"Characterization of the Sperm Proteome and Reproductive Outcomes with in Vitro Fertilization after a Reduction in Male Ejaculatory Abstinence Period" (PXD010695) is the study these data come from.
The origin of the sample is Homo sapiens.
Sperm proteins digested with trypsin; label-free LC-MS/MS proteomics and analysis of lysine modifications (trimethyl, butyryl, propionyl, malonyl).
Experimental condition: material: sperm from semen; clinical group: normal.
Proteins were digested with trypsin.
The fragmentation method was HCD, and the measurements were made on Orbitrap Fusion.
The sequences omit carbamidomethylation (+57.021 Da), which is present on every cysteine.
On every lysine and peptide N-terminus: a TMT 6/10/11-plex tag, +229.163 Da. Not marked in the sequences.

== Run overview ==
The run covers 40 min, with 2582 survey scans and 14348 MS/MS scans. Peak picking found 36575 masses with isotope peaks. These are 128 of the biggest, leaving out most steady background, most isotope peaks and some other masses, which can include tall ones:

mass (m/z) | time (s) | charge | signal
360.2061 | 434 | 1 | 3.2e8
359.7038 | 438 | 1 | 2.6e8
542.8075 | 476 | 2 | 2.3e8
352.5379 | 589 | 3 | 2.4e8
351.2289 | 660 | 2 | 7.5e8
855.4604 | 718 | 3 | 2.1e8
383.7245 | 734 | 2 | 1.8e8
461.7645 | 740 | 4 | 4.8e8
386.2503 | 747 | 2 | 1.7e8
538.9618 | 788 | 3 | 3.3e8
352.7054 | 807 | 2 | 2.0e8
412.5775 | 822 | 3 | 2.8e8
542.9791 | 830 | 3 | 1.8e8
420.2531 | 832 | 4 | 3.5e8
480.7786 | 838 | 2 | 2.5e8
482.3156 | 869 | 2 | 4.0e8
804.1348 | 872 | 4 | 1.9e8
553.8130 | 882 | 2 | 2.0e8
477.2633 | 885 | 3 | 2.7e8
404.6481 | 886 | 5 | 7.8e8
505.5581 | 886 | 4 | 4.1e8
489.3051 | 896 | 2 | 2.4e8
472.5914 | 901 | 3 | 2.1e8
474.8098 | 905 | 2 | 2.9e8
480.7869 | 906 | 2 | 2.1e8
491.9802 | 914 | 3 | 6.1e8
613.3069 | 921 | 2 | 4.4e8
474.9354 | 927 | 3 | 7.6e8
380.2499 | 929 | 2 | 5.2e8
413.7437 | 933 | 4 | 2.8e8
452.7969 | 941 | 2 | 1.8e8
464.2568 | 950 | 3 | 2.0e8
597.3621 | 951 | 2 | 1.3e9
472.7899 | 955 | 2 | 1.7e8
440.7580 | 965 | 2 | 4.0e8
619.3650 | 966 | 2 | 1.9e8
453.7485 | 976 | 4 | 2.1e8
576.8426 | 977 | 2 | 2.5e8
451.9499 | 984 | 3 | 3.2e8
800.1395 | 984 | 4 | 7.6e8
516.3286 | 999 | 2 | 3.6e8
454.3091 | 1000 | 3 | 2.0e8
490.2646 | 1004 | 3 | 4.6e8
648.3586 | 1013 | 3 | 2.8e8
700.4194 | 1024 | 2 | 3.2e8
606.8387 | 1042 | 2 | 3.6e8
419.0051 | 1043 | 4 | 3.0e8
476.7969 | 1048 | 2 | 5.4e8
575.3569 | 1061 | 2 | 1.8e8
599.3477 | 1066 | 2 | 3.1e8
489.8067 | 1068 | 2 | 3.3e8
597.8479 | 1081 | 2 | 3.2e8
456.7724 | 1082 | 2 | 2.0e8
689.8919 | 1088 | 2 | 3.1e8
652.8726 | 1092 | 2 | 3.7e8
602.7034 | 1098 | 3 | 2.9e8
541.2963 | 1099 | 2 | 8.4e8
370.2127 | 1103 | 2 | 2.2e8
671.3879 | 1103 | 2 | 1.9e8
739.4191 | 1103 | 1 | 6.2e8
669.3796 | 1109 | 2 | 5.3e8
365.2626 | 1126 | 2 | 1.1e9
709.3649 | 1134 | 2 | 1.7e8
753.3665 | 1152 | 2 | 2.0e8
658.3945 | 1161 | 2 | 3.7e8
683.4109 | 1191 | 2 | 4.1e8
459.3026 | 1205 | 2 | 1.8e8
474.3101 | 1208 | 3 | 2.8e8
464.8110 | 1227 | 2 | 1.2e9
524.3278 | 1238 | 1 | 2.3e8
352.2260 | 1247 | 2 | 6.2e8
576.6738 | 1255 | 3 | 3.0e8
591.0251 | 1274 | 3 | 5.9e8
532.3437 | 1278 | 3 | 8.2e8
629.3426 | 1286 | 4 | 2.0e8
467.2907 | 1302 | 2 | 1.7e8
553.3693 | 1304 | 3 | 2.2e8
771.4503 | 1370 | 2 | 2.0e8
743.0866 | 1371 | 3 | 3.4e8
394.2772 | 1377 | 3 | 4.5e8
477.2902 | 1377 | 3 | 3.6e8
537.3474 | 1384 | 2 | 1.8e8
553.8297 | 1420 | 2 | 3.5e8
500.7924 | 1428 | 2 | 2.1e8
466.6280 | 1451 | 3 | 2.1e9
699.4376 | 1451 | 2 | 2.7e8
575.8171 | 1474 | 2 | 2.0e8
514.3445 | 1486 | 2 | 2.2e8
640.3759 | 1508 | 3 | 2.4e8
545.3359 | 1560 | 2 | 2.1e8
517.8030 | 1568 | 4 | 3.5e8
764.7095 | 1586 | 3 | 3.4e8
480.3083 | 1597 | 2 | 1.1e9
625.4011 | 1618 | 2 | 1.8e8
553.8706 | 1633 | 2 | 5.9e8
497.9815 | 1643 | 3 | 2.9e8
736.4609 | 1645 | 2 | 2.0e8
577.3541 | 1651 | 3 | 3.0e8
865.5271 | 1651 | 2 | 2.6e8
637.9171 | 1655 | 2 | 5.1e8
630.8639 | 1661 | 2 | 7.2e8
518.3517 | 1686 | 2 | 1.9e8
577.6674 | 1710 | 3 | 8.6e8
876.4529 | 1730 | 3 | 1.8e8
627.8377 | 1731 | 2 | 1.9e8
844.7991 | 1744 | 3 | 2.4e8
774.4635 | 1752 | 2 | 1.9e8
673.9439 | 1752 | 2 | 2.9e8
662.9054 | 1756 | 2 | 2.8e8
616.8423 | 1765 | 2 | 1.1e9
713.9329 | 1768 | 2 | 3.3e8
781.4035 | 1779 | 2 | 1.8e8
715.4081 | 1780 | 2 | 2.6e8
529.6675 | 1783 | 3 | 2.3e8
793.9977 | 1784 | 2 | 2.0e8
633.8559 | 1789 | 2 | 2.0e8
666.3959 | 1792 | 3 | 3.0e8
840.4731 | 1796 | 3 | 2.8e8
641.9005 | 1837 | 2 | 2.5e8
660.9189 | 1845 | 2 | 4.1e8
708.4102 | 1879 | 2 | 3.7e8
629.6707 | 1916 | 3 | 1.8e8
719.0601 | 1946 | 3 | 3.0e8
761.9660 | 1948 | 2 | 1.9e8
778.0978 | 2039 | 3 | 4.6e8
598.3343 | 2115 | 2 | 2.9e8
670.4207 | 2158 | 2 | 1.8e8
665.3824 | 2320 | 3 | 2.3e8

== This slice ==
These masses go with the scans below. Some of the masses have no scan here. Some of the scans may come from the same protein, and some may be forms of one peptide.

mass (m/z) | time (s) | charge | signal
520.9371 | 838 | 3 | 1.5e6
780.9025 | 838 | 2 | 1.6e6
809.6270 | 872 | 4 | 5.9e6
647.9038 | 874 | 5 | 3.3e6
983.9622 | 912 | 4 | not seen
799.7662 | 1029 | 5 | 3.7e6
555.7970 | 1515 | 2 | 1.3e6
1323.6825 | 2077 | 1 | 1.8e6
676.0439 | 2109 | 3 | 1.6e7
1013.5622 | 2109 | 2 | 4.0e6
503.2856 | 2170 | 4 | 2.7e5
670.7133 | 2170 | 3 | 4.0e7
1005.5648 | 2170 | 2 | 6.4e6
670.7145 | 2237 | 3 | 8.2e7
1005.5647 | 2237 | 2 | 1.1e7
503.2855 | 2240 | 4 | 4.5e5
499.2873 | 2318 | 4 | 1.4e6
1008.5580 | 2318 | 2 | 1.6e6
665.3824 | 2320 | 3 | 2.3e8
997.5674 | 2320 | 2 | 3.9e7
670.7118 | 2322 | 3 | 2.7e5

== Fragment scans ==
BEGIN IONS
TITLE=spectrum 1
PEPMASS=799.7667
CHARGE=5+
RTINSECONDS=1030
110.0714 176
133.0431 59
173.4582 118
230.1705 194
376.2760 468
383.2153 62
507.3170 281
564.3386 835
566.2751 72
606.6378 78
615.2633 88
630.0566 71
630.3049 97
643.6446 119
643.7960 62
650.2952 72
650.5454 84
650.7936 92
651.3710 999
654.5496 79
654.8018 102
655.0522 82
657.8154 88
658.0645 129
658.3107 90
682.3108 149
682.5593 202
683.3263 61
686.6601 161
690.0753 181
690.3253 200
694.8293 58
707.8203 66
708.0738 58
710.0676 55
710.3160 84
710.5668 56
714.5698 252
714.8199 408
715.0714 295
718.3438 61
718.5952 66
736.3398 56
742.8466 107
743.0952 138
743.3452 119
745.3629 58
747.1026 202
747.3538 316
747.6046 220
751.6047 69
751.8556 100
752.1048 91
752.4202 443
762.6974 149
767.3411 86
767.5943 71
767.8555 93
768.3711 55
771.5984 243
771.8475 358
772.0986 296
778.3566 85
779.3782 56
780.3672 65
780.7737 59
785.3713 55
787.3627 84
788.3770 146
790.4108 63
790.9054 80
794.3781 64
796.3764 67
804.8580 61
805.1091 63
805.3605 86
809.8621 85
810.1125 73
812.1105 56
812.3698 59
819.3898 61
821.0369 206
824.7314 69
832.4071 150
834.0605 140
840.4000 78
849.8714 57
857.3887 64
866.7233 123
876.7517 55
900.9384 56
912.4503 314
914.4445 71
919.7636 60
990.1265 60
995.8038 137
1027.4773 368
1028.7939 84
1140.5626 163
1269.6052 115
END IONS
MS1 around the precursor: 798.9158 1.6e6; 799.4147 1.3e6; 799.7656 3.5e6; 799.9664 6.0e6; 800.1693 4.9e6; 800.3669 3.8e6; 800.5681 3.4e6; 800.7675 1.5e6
Candidate: AAS[Phospho]MSNRSDKAEEQCQEHQELDCTSGMK (prob. 0.45); AASMS[Phospho]NRSDKAEEQCQEHQELDCTSGMK (prob. 0.30); AASMSNRS[Phospho]DKAEEQCQEHQELDCTSGMK (prob. 0.10)
Explained peaks, assuming the first: 110.0714 imm(H), 133.0431 imm(C(cam)), 230.1705 whole tag, 376.2760 y1, 507.3170 y2, 564.3386 y3, 566.2751 b9-H3PO4++, 615.2633 b9++, 651.3710 y4, 690.3253 y10-H2O++, 752.4202 y5, 821.0369 b17+++, 866.7233 b18+++, 912.4503 y6, 990.1265 b21+++, 1140.5626 y8, 1269.6052 y9

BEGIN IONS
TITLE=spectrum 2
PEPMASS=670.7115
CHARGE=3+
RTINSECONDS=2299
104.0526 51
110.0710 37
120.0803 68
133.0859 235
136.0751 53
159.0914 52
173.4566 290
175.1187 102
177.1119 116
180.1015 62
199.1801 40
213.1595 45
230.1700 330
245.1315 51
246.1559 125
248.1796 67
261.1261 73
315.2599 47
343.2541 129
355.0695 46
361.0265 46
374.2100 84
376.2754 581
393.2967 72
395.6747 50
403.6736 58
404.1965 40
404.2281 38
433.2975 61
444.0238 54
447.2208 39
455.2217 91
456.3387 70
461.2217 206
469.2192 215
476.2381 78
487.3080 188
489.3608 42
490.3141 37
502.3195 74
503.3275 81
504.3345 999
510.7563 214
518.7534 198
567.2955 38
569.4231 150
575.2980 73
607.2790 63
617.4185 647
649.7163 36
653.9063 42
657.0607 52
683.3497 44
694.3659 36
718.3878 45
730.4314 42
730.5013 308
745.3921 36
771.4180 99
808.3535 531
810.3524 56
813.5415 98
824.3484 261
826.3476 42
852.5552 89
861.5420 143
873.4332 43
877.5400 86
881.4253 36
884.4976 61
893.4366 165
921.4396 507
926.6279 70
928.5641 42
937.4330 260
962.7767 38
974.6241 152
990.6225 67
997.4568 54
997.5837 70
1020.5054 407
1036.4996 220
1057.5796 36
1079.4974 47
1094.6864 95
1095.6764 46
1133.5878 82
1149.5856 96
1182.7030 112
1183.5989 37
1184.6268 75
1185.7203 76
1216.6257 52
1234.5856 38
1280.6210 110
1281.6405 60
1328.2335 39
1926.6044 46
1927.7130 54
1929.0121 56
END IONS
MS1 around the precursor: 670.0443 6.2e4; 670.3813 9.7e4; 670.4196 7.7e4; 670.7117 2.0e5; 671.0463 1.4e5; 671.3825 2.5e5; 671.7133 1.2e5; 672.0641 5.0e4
Candidate: MDMSNIVLM[Oxidation]LIQK (prob. 0.95)
Explained peaks: 104.0526 imm(M), 230.1700 whole tag, 374.2100 int LM[Oxidation]L, 376.2754 y1, 476.2381 b2, 487.3080 y2-NH3, 504.3345 y2, 607.2790 b3, 617.4185 y3, 730.5013 y4, 808.3535 b5, 813.5415 y5-CH4SO, 877.5400 y5, 893.4366 a6, 921.4396 b6, 926.6279 y6-CH4SO, 990.6225 y6, 1020.5054 b7, 1133.5878 b8, 1216.6257 b9-CH4SO, 1280.6210 b9

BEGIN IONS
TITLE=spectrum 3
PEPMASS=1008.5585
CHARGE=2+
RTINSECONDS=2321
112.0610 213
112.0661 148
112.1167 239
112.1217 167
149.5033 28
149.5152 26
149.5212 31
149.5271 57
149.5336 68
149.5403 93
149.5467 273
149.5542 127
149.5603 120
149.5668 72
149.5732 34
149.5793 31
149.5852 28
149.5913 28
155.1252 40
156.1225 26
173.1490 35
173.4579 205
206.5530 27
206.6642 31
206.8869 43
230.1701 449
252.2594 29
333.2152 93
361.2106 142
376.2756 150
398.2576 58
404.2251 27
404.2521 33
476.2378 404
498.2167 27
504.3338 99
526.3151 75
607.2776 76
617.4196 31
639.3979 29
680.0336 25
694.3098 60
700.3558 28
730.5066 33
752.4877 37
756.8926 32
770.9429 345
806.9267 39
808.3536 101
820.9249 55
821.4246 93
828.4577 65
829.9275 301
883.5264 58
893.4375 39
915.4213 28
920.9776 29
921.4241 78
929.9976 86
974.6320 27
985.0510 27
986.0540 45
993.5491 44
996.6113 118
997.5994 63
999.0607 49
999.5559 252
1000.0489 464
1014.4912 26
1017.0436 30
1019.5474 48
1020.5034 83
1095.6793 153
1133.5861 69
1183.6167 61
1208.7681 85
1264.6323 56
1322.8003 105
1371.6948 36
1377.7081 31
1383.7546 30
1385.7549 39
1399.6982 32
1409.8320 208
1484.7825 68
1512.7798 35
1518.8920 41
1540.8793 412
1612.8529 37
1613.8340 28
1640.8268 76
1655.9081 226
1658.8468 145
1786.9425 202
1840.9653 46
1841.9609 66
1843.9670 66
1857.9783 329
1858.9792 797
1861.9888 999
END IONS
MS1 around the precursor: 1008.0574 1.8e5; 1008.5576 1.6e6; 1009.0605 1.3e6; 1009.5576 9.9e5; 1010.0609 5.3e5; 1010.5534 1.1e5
Candidate: no confident match

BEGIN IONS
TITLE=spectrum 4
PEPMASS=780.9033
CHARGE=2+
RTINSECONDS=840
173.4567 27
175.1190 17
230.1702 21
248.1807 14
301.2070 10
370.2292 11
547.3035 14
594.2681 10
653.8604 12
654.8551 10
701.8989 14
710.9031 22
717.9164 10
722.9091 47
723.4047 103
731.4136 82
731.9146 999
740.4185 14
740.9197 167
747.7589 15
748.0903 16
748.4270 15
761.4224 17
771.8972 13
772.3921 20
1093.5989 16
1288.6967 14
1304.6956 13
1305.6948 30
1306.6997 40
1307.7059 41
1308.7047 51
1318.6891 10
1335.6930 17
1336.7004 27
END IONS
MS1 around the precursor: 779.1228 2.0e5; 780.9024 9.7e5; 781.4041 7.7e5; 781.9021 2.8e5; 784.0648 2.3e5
Candidate: AS[Phospho]KAASMSNR (prob. 0.50)
Explained peaks: 175.1190 y1, 230.1702 whole tag, 301.2070 b1, 370.2292 b2-H3PO4, 547.3035 y8++, 594.2681 y5, 731.9146 p-H3PO4++, 771.8972 p-H2O++, 772.3921 p-NH3++, 1093.5989 y8

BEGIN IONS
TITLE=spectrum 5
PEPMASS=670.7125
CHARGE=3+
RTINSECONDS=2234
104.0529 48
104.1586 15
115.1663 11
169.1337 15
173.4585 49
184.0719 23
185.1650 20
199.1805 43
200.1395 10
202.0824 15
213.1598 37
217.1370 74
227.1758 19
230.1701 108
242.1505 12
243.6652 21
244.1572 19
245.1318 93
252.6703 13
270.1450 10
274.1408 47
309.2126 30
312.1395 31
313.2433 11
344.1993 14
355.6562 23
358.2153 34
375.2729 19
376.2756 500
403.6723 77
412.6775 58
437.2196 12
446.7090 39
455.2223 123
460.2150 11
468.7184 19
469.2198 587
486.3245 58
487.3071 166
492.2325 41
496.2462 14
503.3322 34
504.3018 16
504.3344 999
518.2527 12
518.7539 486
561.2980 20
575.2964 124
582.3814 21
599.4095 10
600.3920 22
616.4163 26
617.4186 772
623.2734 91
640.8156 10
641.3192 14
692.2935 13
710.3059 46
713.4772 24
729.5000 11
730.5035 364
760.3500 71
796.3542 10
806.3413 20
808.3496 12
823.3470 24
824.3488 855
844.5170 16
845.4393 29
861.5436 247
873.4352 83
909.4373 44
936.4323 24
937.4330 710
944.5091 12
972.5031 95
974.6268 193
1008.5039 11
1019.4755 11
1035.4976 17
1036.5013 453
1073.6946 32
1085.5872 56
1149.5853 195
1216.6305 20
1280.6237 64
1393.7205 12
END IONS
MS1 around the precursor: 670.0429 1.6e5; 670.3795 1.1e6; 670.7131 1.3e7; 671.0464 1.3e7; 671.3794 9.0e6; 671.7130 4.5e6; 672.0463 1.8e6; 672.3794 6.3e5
Same precursor as scan 2. A modification may sit on another residue here, which would move the fragments between the two sites. Shared peaks include that scan's b9, y1, y2, y3 and y4.
Candidate: M[Oxidation]DMSNIVLMLIQK (prob. 0.98)
Explained peaks: 104.0529 imm(M), 184.0719 int SN-H2O, 185.1650 int IV-CO, 199.1805 int LI-CO, 202.0824 int SN, 213.1598 int IV, 217.1370 int LM-CO, 227.1758 int LI, 230.1701 whole tag, 242.1505 int IQ, 244.1572 y2-NH3++, 245.1318 int LM, 252.6703 y2++, 309.2126 y3++, 344.1993 int VLM, 358.2153 int LML, 376.2756 y1, 486.3245 y2-H2O, 487.3071 y2-NH3, 492.2325 b2, 504.3344 y2, 599.4095 y3-H2O, 600.3920 y3-NH3, 617.4186 y3, 623.2734 b3, 692.2935 b4-H2O, 710.3059 b4, 713.4772 y4-NH3, 730.5035 y4, 760.3500 b5-CH4SO, 796.3542 a5, 806.3413 b5-H2O, 824.3488 b5, 844.5170 y5-NH3, 861.5436 y5, 873.4352 b6-CH4SO, 909.4373 a6, 937.4330 b6, 972.5031 b7-CH4SO, 974.6268 y6, 1008.5039 a7, 1019.4755 b7-NH3, 1036.5013 b7, 1073.6946 y7, 1085.5872 b8-CH4SO, 1149.5853 b8, 1216.6305 b9-CH4SO, 1280.6237 b9, 1393.7205 b10

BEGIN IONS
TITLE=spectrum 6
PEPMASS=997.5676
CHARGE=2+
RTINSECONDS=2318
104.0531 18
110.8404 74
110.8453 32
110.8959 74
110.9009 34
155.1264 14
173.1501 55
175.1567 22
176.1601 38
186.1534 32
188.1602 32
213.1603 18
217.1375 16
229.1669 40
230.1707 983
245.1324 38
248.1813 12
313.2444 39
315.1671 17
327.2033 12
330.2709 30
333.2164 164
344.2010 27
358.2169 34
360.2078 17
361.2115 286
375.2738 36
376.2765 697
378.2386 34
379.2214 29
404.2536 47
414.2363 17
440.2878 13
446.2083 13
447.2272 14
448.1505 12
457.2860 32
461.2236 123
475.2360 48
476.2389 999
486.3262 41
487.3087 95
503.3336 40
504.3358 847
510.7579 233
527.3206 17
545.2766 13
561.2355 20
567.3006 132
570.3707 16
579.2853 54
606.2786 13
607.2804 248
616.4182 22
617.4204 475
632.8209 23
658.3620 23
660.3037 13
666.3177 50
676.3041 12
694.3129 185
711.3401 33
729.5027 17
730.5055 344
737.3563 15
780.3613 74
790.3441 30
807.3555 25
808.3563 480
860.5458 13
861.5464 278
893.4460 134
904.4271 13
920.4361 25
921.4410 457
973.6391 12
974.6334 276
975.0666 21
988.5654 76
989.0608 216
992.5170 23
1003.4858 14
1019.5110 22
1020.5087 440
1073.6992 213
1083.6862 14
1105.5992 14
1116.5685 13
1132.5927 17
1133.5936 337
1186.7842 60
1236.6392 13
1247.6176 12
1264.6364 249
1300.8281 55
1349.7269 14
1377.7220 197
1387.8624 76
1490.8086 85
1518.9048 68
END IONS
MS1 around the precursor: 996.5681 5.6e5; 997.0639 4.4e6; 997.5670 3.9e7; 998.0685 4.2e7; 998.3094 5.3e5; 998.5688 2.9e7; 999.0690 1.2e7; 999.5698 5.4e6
Compared with scan 2, the neutral mass is about 15.99 Da lighter. The peaks in common include scan 2's b5, b6, b7, b8, y1, y2, y3 and y4. Shifted by that mass: that scan's b9 to 1264.6364, y5 to 861.5464, y6 to 974.6334.
Candidate: MDMSNIVLMLIQK (prob. 0.99)
Explained peaks: 104.0531 imm(M), 213.1603 int IV, 217.1375 int LM-CO, 230.1707 whole tag, 245.1324 int LM, 315.1671 int SNI, 327.2033 int NIV, 333.2164 a1, 344.2010 int VLM, 358.2169 int LML, 361.2115 b1, 376.2765 y1, 414.2363 int SNIV, 440.2878 int NIVL, 446.2083 int MSNI, 448.1505 int DMSN, 457.2860 int IVLM, 476.2389 b2, 486.3262 y2-H2O, 487.3087 y2-NH3, 504.3358 y2, 579.2853 a3, 607.2804 b3, 617.4204 y3, 666.3177 a4, 676.3041 b4-H2O, 694.3129 b4, 730.5055 y4, 780.3613 a5, 790.3441 b5-H2O, 808.3563 b5, 861.5464 y5, 893.4460 a6, 921.4410 b6, 974.6334 y6, 988.5654 p-H2O++, 989.0608 p-NH3++, 992.5170 a7, 1003.4858 b7-NH3, 1020.5087 b7, 1073.6992 y7, 1105.5992 a8, 1116.5685 b8-NH3, 1133.5936 b8, 1186.7842 y8, 1236.6392 a9, 1247.6176 b9-NH3, 1264.6364 b9, 1300.8281 y9, 1349.7269 a10, 1377.7220 b10, 1387.8624 y10, 1490.8086 b11, 1518.9048 y11

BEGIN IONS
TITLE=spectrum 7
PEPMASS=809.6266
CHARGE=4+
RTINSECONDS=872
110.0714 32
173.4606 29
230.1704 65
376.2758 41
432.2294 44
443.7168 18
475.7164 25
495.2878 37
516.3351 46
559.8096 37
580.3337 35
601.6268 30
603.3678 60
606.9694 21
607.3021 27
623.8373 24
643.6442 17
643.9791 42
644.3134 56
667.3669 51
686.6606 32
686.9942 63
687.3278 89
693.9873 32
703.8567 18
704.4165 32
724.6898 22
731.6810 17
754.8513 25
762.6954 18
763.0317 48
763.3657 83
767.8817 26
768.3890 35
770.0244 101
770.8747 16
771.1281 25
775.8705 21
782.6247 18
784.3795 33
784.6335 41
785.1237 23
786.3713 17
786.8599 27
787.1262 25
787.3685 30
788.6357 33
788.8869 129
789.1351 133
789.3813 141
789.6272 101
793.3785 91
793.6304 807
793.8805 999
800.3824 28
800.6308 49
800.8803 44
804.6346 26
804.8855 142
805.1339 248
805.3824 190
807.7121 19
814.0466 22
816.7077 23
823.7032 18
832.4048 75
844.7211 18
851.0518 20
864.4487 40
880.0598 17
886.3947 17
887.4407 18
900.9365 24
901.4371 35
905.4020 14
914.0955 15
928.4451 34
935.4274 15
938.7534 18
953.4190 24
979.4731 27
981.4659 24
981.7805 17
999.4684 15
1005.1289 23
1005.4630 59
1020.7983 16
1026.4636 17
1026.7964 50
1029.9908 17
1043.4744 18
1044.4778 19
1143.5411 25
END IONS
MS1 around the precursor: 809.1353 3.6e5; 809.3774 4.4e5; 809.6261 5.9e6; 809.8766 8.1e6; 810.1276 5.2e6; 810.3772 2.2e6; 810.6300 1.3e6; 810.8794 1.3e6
Candidate: no peptide assigned

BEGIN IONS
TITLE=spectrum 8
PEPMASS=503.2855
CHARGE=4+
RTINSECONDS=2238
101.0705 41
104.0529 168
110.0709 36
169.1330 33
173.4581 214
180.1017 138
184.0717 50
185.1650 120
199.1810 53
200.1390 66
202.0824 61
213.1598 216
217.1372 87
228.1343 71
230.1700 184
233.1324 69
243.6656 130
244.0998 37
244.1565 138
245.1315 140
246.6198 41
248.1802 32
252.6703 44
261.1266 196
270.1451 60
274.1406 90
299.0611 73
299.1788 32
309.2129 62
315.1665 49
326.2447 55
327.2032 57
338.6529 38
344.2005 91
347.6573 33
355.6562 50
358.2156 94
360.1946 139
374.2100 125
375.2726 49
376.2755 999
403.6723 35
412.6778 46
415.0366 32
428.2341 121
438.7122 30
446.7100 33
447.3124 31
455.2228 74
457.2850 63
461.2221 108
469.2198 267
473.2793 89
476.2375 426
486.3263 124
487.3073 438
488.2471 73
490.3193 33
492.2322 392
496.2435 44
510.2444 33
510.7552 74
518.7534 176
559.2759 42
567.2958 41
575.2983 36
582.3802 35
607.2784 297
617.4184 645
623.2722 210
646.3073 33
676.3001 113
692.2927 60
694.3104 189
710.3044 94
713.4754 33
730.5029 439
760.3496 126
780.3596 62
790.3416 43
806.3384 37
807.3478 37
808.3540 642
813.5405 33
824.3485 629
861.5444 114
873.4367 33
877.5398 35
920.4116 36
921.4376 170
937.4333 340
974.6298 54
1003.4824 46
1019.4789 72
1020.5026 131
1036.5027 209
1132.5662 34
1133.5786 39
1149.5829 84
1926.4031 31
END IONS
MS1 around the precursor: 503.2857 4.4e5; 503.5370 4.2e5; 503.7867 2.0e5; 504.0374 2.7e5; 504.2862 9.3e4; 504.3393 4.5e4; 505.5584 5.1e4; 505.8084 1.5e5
Same neutral mass as scan 2, at another charge. A modification may sit on another residue here, which would move the fragments between the two sites. Shared peaks include scan 2's y1, y3 and y4.
Candidate: M[Oxidation]DMSNIVLMLIQK (prob. 0.80); MDM[Oxidation]SNIVLMLIQK (prob. 0.15)
Explained peaks, assuming the first: 101.0705 imm(Q), 104.0529 imm(M), 184.0717 int SN-H2O, 185.1650 int IV-CO, 200.1390 int NI-CO, 202.0824 int SN, 213.1598 int IV, 217.1372 int LM-CO, 228.1343 int NI, 230.1700 whole tag, 244.1565 y2-NH3++, 245.1315 int LM, 252.6703 y2++, 309.2129 y3++, 315.1665 int SNI, 326.2447 int IVL, 327.2032 int NIV, 344.2005 int VLM, 358.2156 int LML, 376.2755 y1, 428.2341 b2-CH4SO, 457.2850 int IVLM, 486.3263 y2-H2O, 487.3073 y2-NH3, 492.2322 b2, 559.2759 b3-CH4SO, 617.4184 y3, 623.2722 b3, 646.3073 b4-CH4SO, 692.2927 b4-H2O, 710.3044 b4, 713.4754 y4-NH3, 730.5029 y4, 760.3496 b5-CH4SO, 806.3384 b5-H2O, 807.3478 b5-H2O iso1, 824.3485 b5, 861.5444 y5, 873.4367 b6-CH4SO, 920.4116 b6-NH3, 937.4333 b6, 974.6298 y6, 1019.4789 b7-NH3, 1036.5027 b7, 1132.5662 b8-NH3, 1133.5786 b8-NH3 iso1, 1149.5829 b8

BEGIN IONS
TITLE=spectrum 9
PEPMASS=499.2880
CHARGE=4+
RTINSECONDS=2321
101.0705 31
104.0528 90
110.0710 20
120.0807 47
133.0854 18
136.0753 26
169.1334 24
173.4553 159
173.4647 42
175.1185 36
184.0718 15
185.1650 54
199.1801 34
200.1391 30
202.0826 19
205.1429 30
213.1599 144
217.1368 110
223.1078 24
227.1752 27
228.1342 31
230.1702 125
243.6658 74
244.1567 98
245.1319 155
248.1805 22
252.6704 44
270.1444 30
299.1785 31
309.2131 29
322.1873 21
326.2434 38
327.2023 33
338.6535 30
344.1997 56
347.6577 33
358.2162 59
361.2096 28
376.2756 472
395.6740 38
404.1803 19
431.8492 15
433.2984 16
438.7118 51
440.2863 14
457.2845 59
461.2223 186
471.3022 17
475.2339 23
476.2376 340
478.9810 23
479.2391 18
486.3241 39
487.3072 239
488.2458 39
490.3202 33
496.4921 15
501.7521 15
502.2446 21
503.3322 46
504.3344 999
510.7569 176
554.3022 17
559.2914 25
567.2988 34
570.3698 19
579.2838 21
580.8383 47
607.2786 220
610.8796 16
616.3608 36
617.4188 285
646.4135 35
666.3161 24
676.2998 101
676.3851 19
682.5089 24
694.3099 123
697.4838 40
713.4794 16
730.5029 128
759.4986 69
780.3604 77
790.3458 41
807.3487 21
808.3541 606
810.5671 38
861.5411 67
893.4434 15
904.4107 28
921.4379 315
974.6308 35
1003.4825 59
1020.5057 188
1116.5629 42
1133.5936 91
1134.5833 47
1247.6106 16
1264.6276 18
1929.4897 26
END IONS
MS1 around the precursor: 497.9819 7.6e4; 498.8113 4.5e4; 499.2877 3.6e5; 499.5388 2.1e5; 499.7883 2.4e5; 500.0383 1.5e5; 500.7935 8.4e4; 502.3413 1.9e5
Same neutral mass as scan 6, at another charge and at about the same time. Recurring here: scan 6's b8, b9, y1, y2, y3, y4, y5 and y6.
Candidate: MDMSNIVLMLIQK (prob. 0.99)
Explained peaks: 101.0705 imm(Q), 104.0528 imm(M), 184.0718 int SN-H2O, 185.1650 int IV-CO, 199.1801 int LI-CO, 200.1391 int NI-CO, 202.0826 int SN, 213.1599 int IV, 217.1368 int LM-CO, 227.1752 int LI, 228.1342 int NI, 230.1702 whole tag, 244.1567 y2-NH3++, 245.1319 int LM, 252.6704 y2++, 309.2131 y3++, 326.2434 int IVL, 327.2023 int NIV, 344.1997 int VLM, 358.2162 int LML, 361.2096 b1, 376.2756 y1, 440.2863 int NIVL, 457.2845 int IVLM, 471.3022 int LMLI, 476.2376 b2, 486.3241 y2-H2O, 487.3072 y2-NH3, 504.3344 y2, 579.2838 a3, 607.2786 b3, 617.4188 y3, 666.3161 a4, 676.2998 b4-H2O, 694.3099 b4, 713.4794 y4-NH3, 730.5029 y4, 780.3604 a5, 790.3458 b5-H2O, 808.3541 b5, 861.5411 y5, 893.4434 a6, 904.4107 b6-NH3, 921.4379 b6, 974.6308 y6, 1003.4825 b7-NH3, 1020.5057 b7, 1116.5629 b8-NH3, 1133.5936 b8, 1247.6106 b9-NH3, 1264.6276 b9

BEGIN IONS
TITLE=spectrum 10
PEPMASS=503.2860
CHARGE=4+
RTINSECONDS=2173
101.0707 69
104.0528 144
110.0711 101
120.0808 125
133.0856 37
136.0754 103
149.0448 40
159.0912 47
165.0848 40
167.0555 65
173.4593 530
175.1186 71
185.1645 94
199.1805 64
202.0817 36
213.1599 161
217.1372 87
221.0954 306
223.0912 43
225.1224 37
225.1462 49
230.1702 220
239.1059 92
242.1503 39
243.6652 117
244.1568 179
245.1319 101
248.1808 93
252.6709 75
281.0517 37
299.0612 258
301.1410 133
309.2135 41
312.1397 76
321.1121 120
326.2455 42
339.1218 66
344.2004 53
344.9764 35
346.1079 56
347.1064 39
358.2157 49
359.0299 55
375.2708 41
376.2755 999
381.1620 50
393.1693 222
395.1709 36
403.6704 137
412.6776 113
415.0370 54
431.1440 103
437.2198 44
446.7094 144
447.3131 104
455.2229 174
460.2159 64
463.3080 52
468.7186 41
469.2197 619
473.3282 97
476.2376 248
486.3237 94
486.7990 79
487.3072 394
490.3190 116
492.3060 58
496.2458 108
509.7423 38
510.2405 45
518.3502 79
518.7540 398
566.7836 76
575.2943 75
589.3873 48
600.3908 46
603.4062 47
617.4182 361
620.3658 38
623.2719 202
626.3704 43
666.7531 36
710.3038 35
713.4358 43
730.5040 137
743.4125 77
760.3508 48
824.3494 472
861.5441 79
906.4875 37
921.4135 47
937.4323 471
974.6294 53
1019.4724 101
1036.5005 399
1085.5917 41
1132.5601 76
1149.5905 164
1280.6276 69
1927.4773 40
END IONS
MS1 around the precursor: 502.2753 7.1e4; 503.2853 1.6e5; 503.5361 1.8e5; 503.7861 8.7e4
Same neutral mass as scan 5, in a different charge state. A modification may sit on another residue here, which would move the fragments between the two sites. Shared peaks include that scan's b9, y1, y2++, y3, y3++, y4, y5 and y6.
Candidate: MDM[Oxidation]SNIVLMLIQK (prob. 0.98)
Explained peaks: 101.0707 imm(Q), 104.0528 imm(M), 230.1702 whole tag, 244.1568 y2-NH3++, 252.6709 y2++, 309.2135 y3++, 326.2455 int IVL, 344.2004 int VLM, 358.2157 int LML, 376.2755 y1, 476.2376 b2, 486.3237 y2-H2O, 487.3072 y2-NH3, 600.3908 y3-NH3, 617.4182 y3, 623.2719 b3, 710.3038 b4, 730.5040 y4, 760.3508 b5-CH4SO, 824.3494 b5, 861.5441 y5, 937.4323 b6, 974.6294 y6, 1019.4724 b7-NH3, 1036.5005 b7, 1085.5917 b8-CH4SO, 1132.5601 b8-NH3, 1149.5905 b8, 1280.6276 b9

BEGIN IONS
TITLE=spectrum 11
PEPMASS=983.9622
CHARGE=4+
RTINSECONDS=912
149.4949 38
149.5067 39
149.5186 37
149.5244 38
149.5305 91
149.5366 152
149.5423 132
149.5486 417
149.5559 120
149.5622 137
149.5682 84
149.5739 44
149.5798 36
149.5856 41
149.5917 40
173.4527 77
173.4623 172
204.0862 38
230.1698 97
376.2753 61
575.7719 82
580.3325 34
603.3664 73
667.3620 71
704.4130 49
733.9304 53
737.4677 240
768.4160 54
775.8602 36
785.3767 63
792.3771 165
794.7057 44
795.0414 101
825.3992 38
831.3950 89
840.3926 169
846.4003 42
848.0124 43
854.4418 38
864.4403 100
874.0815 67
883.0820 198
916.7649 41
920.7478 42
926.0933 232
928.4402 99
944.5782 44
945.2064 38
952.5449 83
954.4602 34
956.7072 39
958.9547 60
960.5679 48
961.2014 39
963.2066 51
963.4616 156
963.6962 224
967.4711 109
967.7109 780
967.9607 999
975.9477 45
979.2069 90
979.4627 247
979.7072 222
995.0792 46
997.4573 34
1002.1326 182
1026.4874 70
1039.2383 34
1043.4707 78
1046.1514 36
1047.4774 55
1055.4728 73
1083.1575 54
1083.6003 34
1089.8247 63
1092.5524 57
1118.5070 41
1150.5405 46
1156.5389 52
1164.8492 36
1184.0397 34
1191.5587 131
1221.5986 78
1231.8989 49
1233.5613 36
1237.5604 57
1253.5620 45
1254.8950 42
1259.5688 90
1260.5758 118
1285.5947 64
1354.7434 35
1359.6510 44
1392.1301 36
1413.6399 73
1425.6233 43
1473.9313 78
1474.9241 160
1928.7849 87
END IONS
Candidate: AASMSN[Deamidated]RSDKAEEQCQEHQELDCTSGM[Oxidation]K isolated at M+1 (prob. 0.90)
Explained peaks: 230.1698 whole tag, 376.2753 y1, 575.7719 b9++, 580.3325 y3, 603.3664 y4-CH4SO, 667.3620 y4, 704.4130 y5-CH4SO, 768.4160 y5, 775.8602 y11++, 792.3771 b6, 794.7057 b17+++, 795.0414 b17+++ iso1, 840.3926 y12++, 854.4418 b12++, 864.4403 y6-CH4SO, 883.0820 b19+++, 926.0933 b20+++, 928.4402 y6, 967.7109 p-CH4SO++++, 967.9607 p-CH4SO++++ iso1, 979.2069 p-H2O++++, 979.4627 p-NH3++++, 979.7072 p-NH3++++ iso1, 1002.1326 b22+++, 1043.4707 y7, 1047.4774 y22+++, 1055.4728 b23+++, 1092.5524 y8-CH4SO, 1150.5405 b9, 1156.5389 y8, 1191.5587 b17++, 1221.5986 y9-CH4SO, 1285.5947 y9, 1413.6399 y10

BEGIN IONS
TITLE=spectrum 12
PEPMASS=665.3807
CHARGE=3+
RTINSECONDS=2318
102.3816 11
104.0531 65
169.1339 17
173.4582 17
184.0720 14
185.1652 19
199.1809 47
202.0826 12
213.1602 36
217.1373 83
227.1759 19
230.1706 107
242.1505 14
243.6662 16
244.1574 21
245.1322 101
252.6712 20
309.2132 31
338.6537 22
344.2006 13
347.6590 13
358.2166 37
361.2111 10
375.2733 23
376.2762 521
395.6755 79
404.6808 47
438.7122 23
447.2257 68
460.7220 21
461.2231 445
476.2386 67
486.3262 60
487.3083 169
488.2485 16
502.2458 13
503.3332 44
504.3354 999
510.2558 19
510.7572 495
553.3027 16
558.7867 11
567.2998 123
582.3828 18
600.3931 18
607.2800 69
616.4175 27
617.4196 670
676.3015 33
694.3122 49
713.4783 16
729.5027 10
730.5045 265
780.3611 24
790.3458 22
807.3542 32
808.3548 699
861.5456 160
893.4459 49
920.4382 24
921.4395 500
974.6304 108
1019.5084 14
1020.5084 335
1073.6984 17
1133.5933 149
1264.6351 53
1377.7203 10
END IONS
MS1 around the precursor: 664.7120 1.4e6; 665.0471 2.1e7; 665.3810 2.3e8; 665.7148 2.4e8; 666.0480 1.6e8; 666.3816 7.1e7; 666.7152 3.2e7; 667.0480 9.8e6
The same neutral mass as scan 6, at another charge and at about the same time. Recurring here: that scan's b10, y1, y2, y3, y4, y5, y6 and y7.
Candidate: MDMSNIVLMLIQK (prob. 0.99)
Explained peaks: 104.0531 imm(M), 184.0720 int SN-H2O, 185.1652 int IV-CO, 199.1809 int LI-CO, 202.0826 int SN, 213.1602 int IV, 217.1373 int LM-CO, 227.1759 int LI, 230.1706 whole tag, 242.1505 int IQ, 244.1574 y2-NH3++, 245.1322 int LM, 252.6712 y2++, 309.2132 y3++, 344.2006 int VLM, 358.2166 int LML, 361.2111 b1, 376.2762 y1, 476.2386 b2, 486.3262 y2-H2O, 487.3083 y2-NH3, 504.3354 y2, 600.3931 y3-NH3, 607.2800 b3, 617.4196 y3, 676.3015 b4-H2O, 694.3122 b4, 713.4783 y4-NH3, 730.5045 y4, 780.3611 a5, 790.3458 b5-H2O, 808.3548 b5, 861.5456 y5, 893.4459 a6, 921.4395 b6, 974.6304 y6, 1020.5084 b7, 1073.6984 y7, 1133.5933 b8, 1264.6351 b9, 1377.7203 b10

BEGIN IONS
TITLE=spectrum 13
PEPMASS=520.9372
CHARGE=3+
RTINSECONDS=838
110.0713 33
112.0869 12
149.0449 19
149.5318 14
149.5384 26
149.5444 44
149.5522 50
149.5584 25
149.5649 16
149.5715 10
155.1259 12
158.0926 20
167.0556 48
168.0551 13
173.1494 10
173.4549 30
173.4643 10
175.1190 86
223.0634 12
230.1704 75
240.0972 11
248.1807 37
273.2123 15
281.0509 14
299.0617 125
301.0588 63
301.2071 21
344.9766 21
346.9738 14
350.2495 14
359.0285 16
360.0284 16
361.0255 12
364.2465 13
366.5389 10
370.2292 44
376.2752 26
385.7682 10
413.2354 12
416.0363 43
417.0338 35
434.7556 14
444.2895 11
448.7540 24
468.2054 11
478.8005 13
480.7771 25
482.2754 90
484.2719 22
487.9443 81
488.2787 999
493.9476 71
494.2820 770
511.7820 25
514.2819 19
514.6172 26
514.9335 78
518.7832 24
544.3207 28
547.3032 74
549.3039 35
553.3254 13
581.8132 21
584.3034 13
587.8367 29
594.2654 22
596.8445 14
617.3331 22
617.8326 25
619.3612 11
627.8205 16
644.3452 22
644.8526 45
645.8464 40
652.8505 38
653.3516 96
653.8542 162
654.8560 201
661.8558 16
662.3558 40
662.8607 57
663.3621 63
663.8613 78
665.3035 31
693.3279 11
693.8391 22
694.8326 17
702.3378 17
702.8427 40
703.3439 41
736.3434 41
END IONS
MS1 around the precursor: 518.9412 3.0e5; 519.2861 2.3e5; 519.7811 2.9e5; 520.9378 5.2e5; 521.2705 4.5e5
Candidate: AS[Phospho]KAASMSNR (prob. 0.99)
Explained peaks: 112.0869 imm(R-NH3), 158.0926 y1-NH3, 175.1190 y1, 230.1704 whole tag, 273.2123 a1, 301.2071 b1, 364.2465 b3-H3PO4++, 370.2292 b2-H3PO4, 413.2354 b3++, 448.7540 b4++, 468.2054 b2, 478.8005 b6-H3PO4++, 484.2719 b5++, 488.2787 p-H3PO4+++, 514.9335 p-H2O+++, 518.7832 b6-H2O++, 544.3207 b7-H3PO4++, 547.3032 y8++, 581.8132 y9-H3PO4++, 584.3034 b7-H2O++, 587.8367 b8-H3PO4++, 594.2654 y5, 627.8205 b8-H2O++, 644.8526 b9-H3PO4++, 665.3035 y6, 736.3434 y7

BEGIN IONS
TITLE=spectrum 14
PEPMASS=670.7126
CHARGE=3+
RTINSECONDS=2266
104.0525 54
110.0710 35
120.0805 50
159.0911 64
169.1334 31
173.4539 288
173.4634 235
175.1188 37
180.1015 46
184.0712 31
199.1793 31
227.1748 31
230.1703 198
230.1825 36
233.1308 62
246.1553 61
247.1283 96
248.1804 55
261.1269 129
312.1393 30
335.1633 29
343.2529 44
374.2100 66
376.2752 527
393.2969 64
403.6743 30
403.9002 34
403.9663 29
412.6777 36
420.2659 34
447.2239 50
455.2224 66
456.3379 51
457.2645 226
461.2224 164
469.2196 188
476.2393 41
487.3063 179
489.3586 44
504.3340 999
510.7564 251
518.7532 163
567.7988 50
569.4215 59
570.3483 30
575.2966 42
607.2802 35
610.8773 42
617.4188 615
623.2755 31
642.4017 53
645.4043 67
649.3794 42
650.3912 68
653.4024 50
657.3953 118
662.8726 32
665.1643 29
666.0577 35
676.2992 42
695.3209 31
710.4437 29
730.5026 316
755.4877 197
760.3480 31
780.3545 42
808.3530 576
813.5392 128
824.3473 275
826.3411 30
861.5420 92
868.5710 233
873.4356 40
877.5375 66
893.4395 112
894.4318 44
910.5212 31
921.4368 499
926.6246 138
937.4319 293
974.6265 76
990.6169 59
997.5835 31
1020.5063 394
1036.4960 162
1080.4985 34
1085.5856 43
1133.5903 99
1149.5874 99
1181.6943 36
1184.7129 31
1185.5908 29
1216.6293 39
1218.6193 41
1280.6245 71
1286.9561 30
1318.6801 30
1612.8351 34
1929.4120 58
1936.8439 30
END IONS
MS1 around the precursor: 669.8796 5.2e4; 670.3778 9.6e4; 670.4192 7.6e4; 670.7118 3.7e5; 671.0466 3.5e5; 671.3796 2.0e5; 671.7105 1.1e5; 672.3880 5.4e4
Same precursor as scan 5. A modification may sit on another residue here, which would move the fragments between the two sites. Recurring here: that scan's b8, b9, y1, y2, y3, y4, y5 and y6.
Candidate: MDM[Oxidation]SNIVLMLIQK (prob. 0.55); MDMSNIVLM[Oxidation]LIQK (prob. 0.40)
Explained peaks, assuming the first: 104.0525 imm(M), 230.1703 whole tag, 376.2752 y1, 476.2393 b2, 487.3063 y2-NH3, 504.3340 y2, 617.4188 y3, 623.2755 b3, 642.4017 y9-NH3++, 649.3794 p-CH4SO+++, 730.5026 y4, 760.3480 b5-CH4SO, 824.3473 b5, 861.5420 y5, 873.4356 b6-CH4SO, 937.4319 b6, 974.6265 y6, 1036.4960 b7, 1085.5856 b8-CH4SO, 1149.5874 b8, 1216.6293 b9-CH4SO, 1280.6245 b9

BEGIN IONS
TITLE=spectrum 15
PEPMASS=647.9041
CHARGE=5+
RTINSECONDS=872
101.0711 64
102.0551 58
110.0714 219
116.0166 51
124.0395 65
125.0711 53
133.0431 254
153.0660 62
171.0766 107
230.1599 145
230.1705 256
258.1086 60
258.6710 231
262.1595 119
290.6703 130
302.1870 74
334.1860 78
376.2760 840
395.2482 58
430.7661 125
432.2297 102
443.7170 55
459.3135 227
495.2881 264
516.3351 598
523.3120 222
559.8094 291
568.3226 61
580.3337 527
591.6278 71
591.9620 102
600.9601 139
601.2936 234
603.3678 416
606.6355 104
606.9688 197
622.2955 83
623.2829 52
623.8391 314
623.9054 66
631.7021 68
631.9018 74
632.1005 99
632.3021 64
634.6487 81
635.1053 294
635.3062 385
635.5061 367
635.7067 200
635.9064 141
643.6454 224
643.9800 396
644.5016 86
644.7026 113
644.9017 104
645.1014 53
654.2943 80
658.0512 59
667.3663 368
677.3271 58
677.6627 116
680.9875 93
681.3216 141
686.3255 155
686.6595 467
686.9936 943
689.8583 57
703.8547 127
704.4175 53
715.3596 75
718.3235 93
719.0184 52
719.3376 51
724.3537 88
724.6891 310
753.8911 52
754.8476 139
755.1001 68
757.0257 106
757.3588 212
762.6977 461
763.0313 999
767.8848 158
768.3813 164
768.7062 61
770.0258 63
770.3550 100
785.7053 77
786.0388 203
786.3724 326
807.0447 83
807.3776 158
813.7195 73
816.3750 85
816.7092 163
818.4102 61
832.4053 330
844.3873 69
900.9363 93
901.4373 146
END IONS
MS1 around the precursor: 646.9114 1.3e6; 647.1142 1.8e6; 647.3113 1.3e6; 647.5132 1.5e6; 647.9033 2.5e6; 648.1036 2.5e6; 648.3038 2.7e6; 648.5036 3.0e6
Candidate: none found

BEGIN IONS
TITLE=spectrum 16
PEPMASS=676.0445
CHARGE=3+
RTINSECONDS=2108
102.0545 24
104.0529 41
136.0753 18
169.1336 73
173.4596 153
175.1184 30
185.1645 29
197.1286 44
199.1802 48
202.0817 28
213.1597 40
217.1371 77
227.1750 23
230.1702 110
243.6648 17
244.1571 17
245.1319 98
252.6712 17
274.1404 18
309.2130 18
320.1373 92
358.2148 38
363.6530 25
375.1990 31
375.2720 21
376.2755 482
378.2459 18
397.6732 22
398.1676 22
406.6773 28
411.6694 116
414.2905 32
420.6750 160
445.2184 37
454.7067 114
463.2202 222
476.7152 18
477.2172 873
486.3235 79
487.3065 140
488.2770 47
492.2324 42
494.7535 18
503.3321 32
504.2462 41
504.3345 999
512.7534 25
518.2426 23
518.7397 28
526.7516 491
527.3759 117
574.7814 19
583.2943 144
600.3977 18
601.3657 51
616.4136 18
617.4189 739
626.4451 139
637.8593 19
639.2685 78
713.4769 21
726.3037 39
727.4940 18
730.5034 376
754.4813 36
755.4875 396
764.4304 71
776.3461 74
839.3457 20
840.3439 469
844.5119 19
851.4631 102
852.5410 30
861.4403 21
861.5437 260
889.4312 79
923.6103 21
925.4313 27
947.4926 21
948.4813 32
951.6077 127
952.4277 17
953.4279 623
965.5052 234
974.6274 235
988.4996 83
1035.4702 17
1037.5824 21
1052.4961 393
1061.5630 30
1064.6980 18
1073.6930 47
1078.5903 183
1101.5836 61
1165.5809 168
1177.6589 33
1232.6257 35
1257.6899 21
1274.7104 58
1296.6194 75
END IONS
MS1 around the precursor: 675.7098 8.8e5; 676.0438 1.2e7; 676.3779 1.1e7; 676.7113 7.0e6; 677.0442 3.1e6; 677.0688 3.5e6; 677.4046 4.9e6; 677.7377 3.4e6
Compared with scan 5, this peptide measures about 16.00 Da heavier. Shared peaks include that scan's y2, y2++, y3, y3++, y4, y5, y6 and y7. Moved by the same mass: that scan's b3 to 639.2685, b4 to 726.3037, b5 to 840.3439, b6 to 953.4279, b7 to 1052.4961.
Candidate: M[Oxidation]DM[Oxidation]SNIVLMLIQK (prob. 0.99)
Explained peaks: 104.0529 imm(M), 185.1645 int IV-CO, 199.1802 int LI-CO, 202.0817 int SN, 213.1597 int IV, 217.1371 int LM-CO, 227.1750 int LI, 230.1702 whole tag, 244.1571 y2-NH3++, 245.1319 int LM, 252.6712 y2++, 309.2130 y3++, 358.2148 int LML, 376.2755 y1, 486.3235 y2-H2O, 487.3065 y2-NH3, 492.2324 b2, 504.3345 y2, 600.3977 y3-NH3, 617.4189 y3, 639.2685 b3, 713.4769 y4-NH3, 726.3037 b4, 730.5034 y4, 776.3461 b5-CH4SO, 840.3439 b5, 844.5119 y5-NH3, 861.5437 y5, 889.4312 b6-CH4SO, 925.4313 a6, 953.4279 b6, 974.6274 y6, 988.4996 b7-CH4SO, 1035.4702 b7-NH3, 1052.4961 b7, 1073.6930 y7, 1101.5836 b8-CH4SO, 1165.5809 b8, 1232.6257 b9-CH4SO, 1296.6194 b9

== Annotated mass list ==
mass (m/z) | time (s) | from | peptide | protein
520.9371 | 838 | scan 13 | AS[Phospho]KAASMSNR | AKAP4
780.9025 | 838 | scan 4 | AS[Phospho]KAASMSNR (only a guess) | AKAP4, if the peptide is right
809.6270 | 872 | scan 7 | not assigned | -
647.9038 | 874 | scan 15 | not assigned | -
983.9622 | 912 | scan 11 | AASMSN[Deamidated]RSDKAEEQCQEHQELDCTSGM[Oxidation]K isolated at M+1 | AKAP4
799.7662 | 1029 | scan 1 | AAS[Phospho]MSNRSDKAEEQCQEHQELDCTSGMK (site uncertain) | AKAP4
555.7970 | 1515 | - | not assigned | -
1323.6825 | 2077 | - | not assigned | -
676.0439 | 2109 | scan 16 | M[Oxidation]DM[Oxidation]SNIVLMLIQK | AKAP4
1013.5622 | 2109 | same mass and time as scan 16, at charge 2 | M[Oxidation]DM[Oxidation]SNIVLMLIQK | AKAP4
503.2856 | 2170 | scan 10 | MDM[Oxidation]SNIVLMLIQK | AKAP4
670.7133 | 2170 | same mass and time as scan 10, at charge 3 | MDM[Oxidation]SNIVLMLIQK | AKAP4
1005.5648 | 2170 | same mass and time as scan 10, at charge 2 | MDM[Oxidation]SNIVLMLIQK | AKAP4
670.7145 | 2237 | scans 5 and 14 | M[Oxidation]DMSNIVLMLIQK | AKAP4
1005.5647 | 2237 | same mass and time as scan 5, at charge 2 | M[Oxidation]DMSNIVLMLIQK | AKAP4
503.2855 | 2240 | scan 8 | M[Oxidation]DMSNIVLMLIQK (site uncertain) | AKAP4
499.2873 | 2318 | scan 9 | MDMSNIVLMLIQK | AKAP4
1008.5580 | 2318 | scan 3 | not assigned | -
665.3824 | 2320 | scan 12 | MDMSNIVLMLIQK | AKAP4
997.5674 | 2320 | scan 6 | MDMSNIVLMLIQK | AKAP4
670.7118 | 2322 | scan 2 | MDMSNIVLM[Oxidation]LIQK | AKAP4

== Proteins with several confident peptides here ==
- Scans 1, 2, 5, 6, 8, 9, 10, 11, 12, 13, 14 and 16: 3 peptides of A-kinase anchor protein 4 (AKAP4, Q5JQC9). These scans cover residues 624-636 and 660-690 of its 854 residues. Scan 4 may belong here too.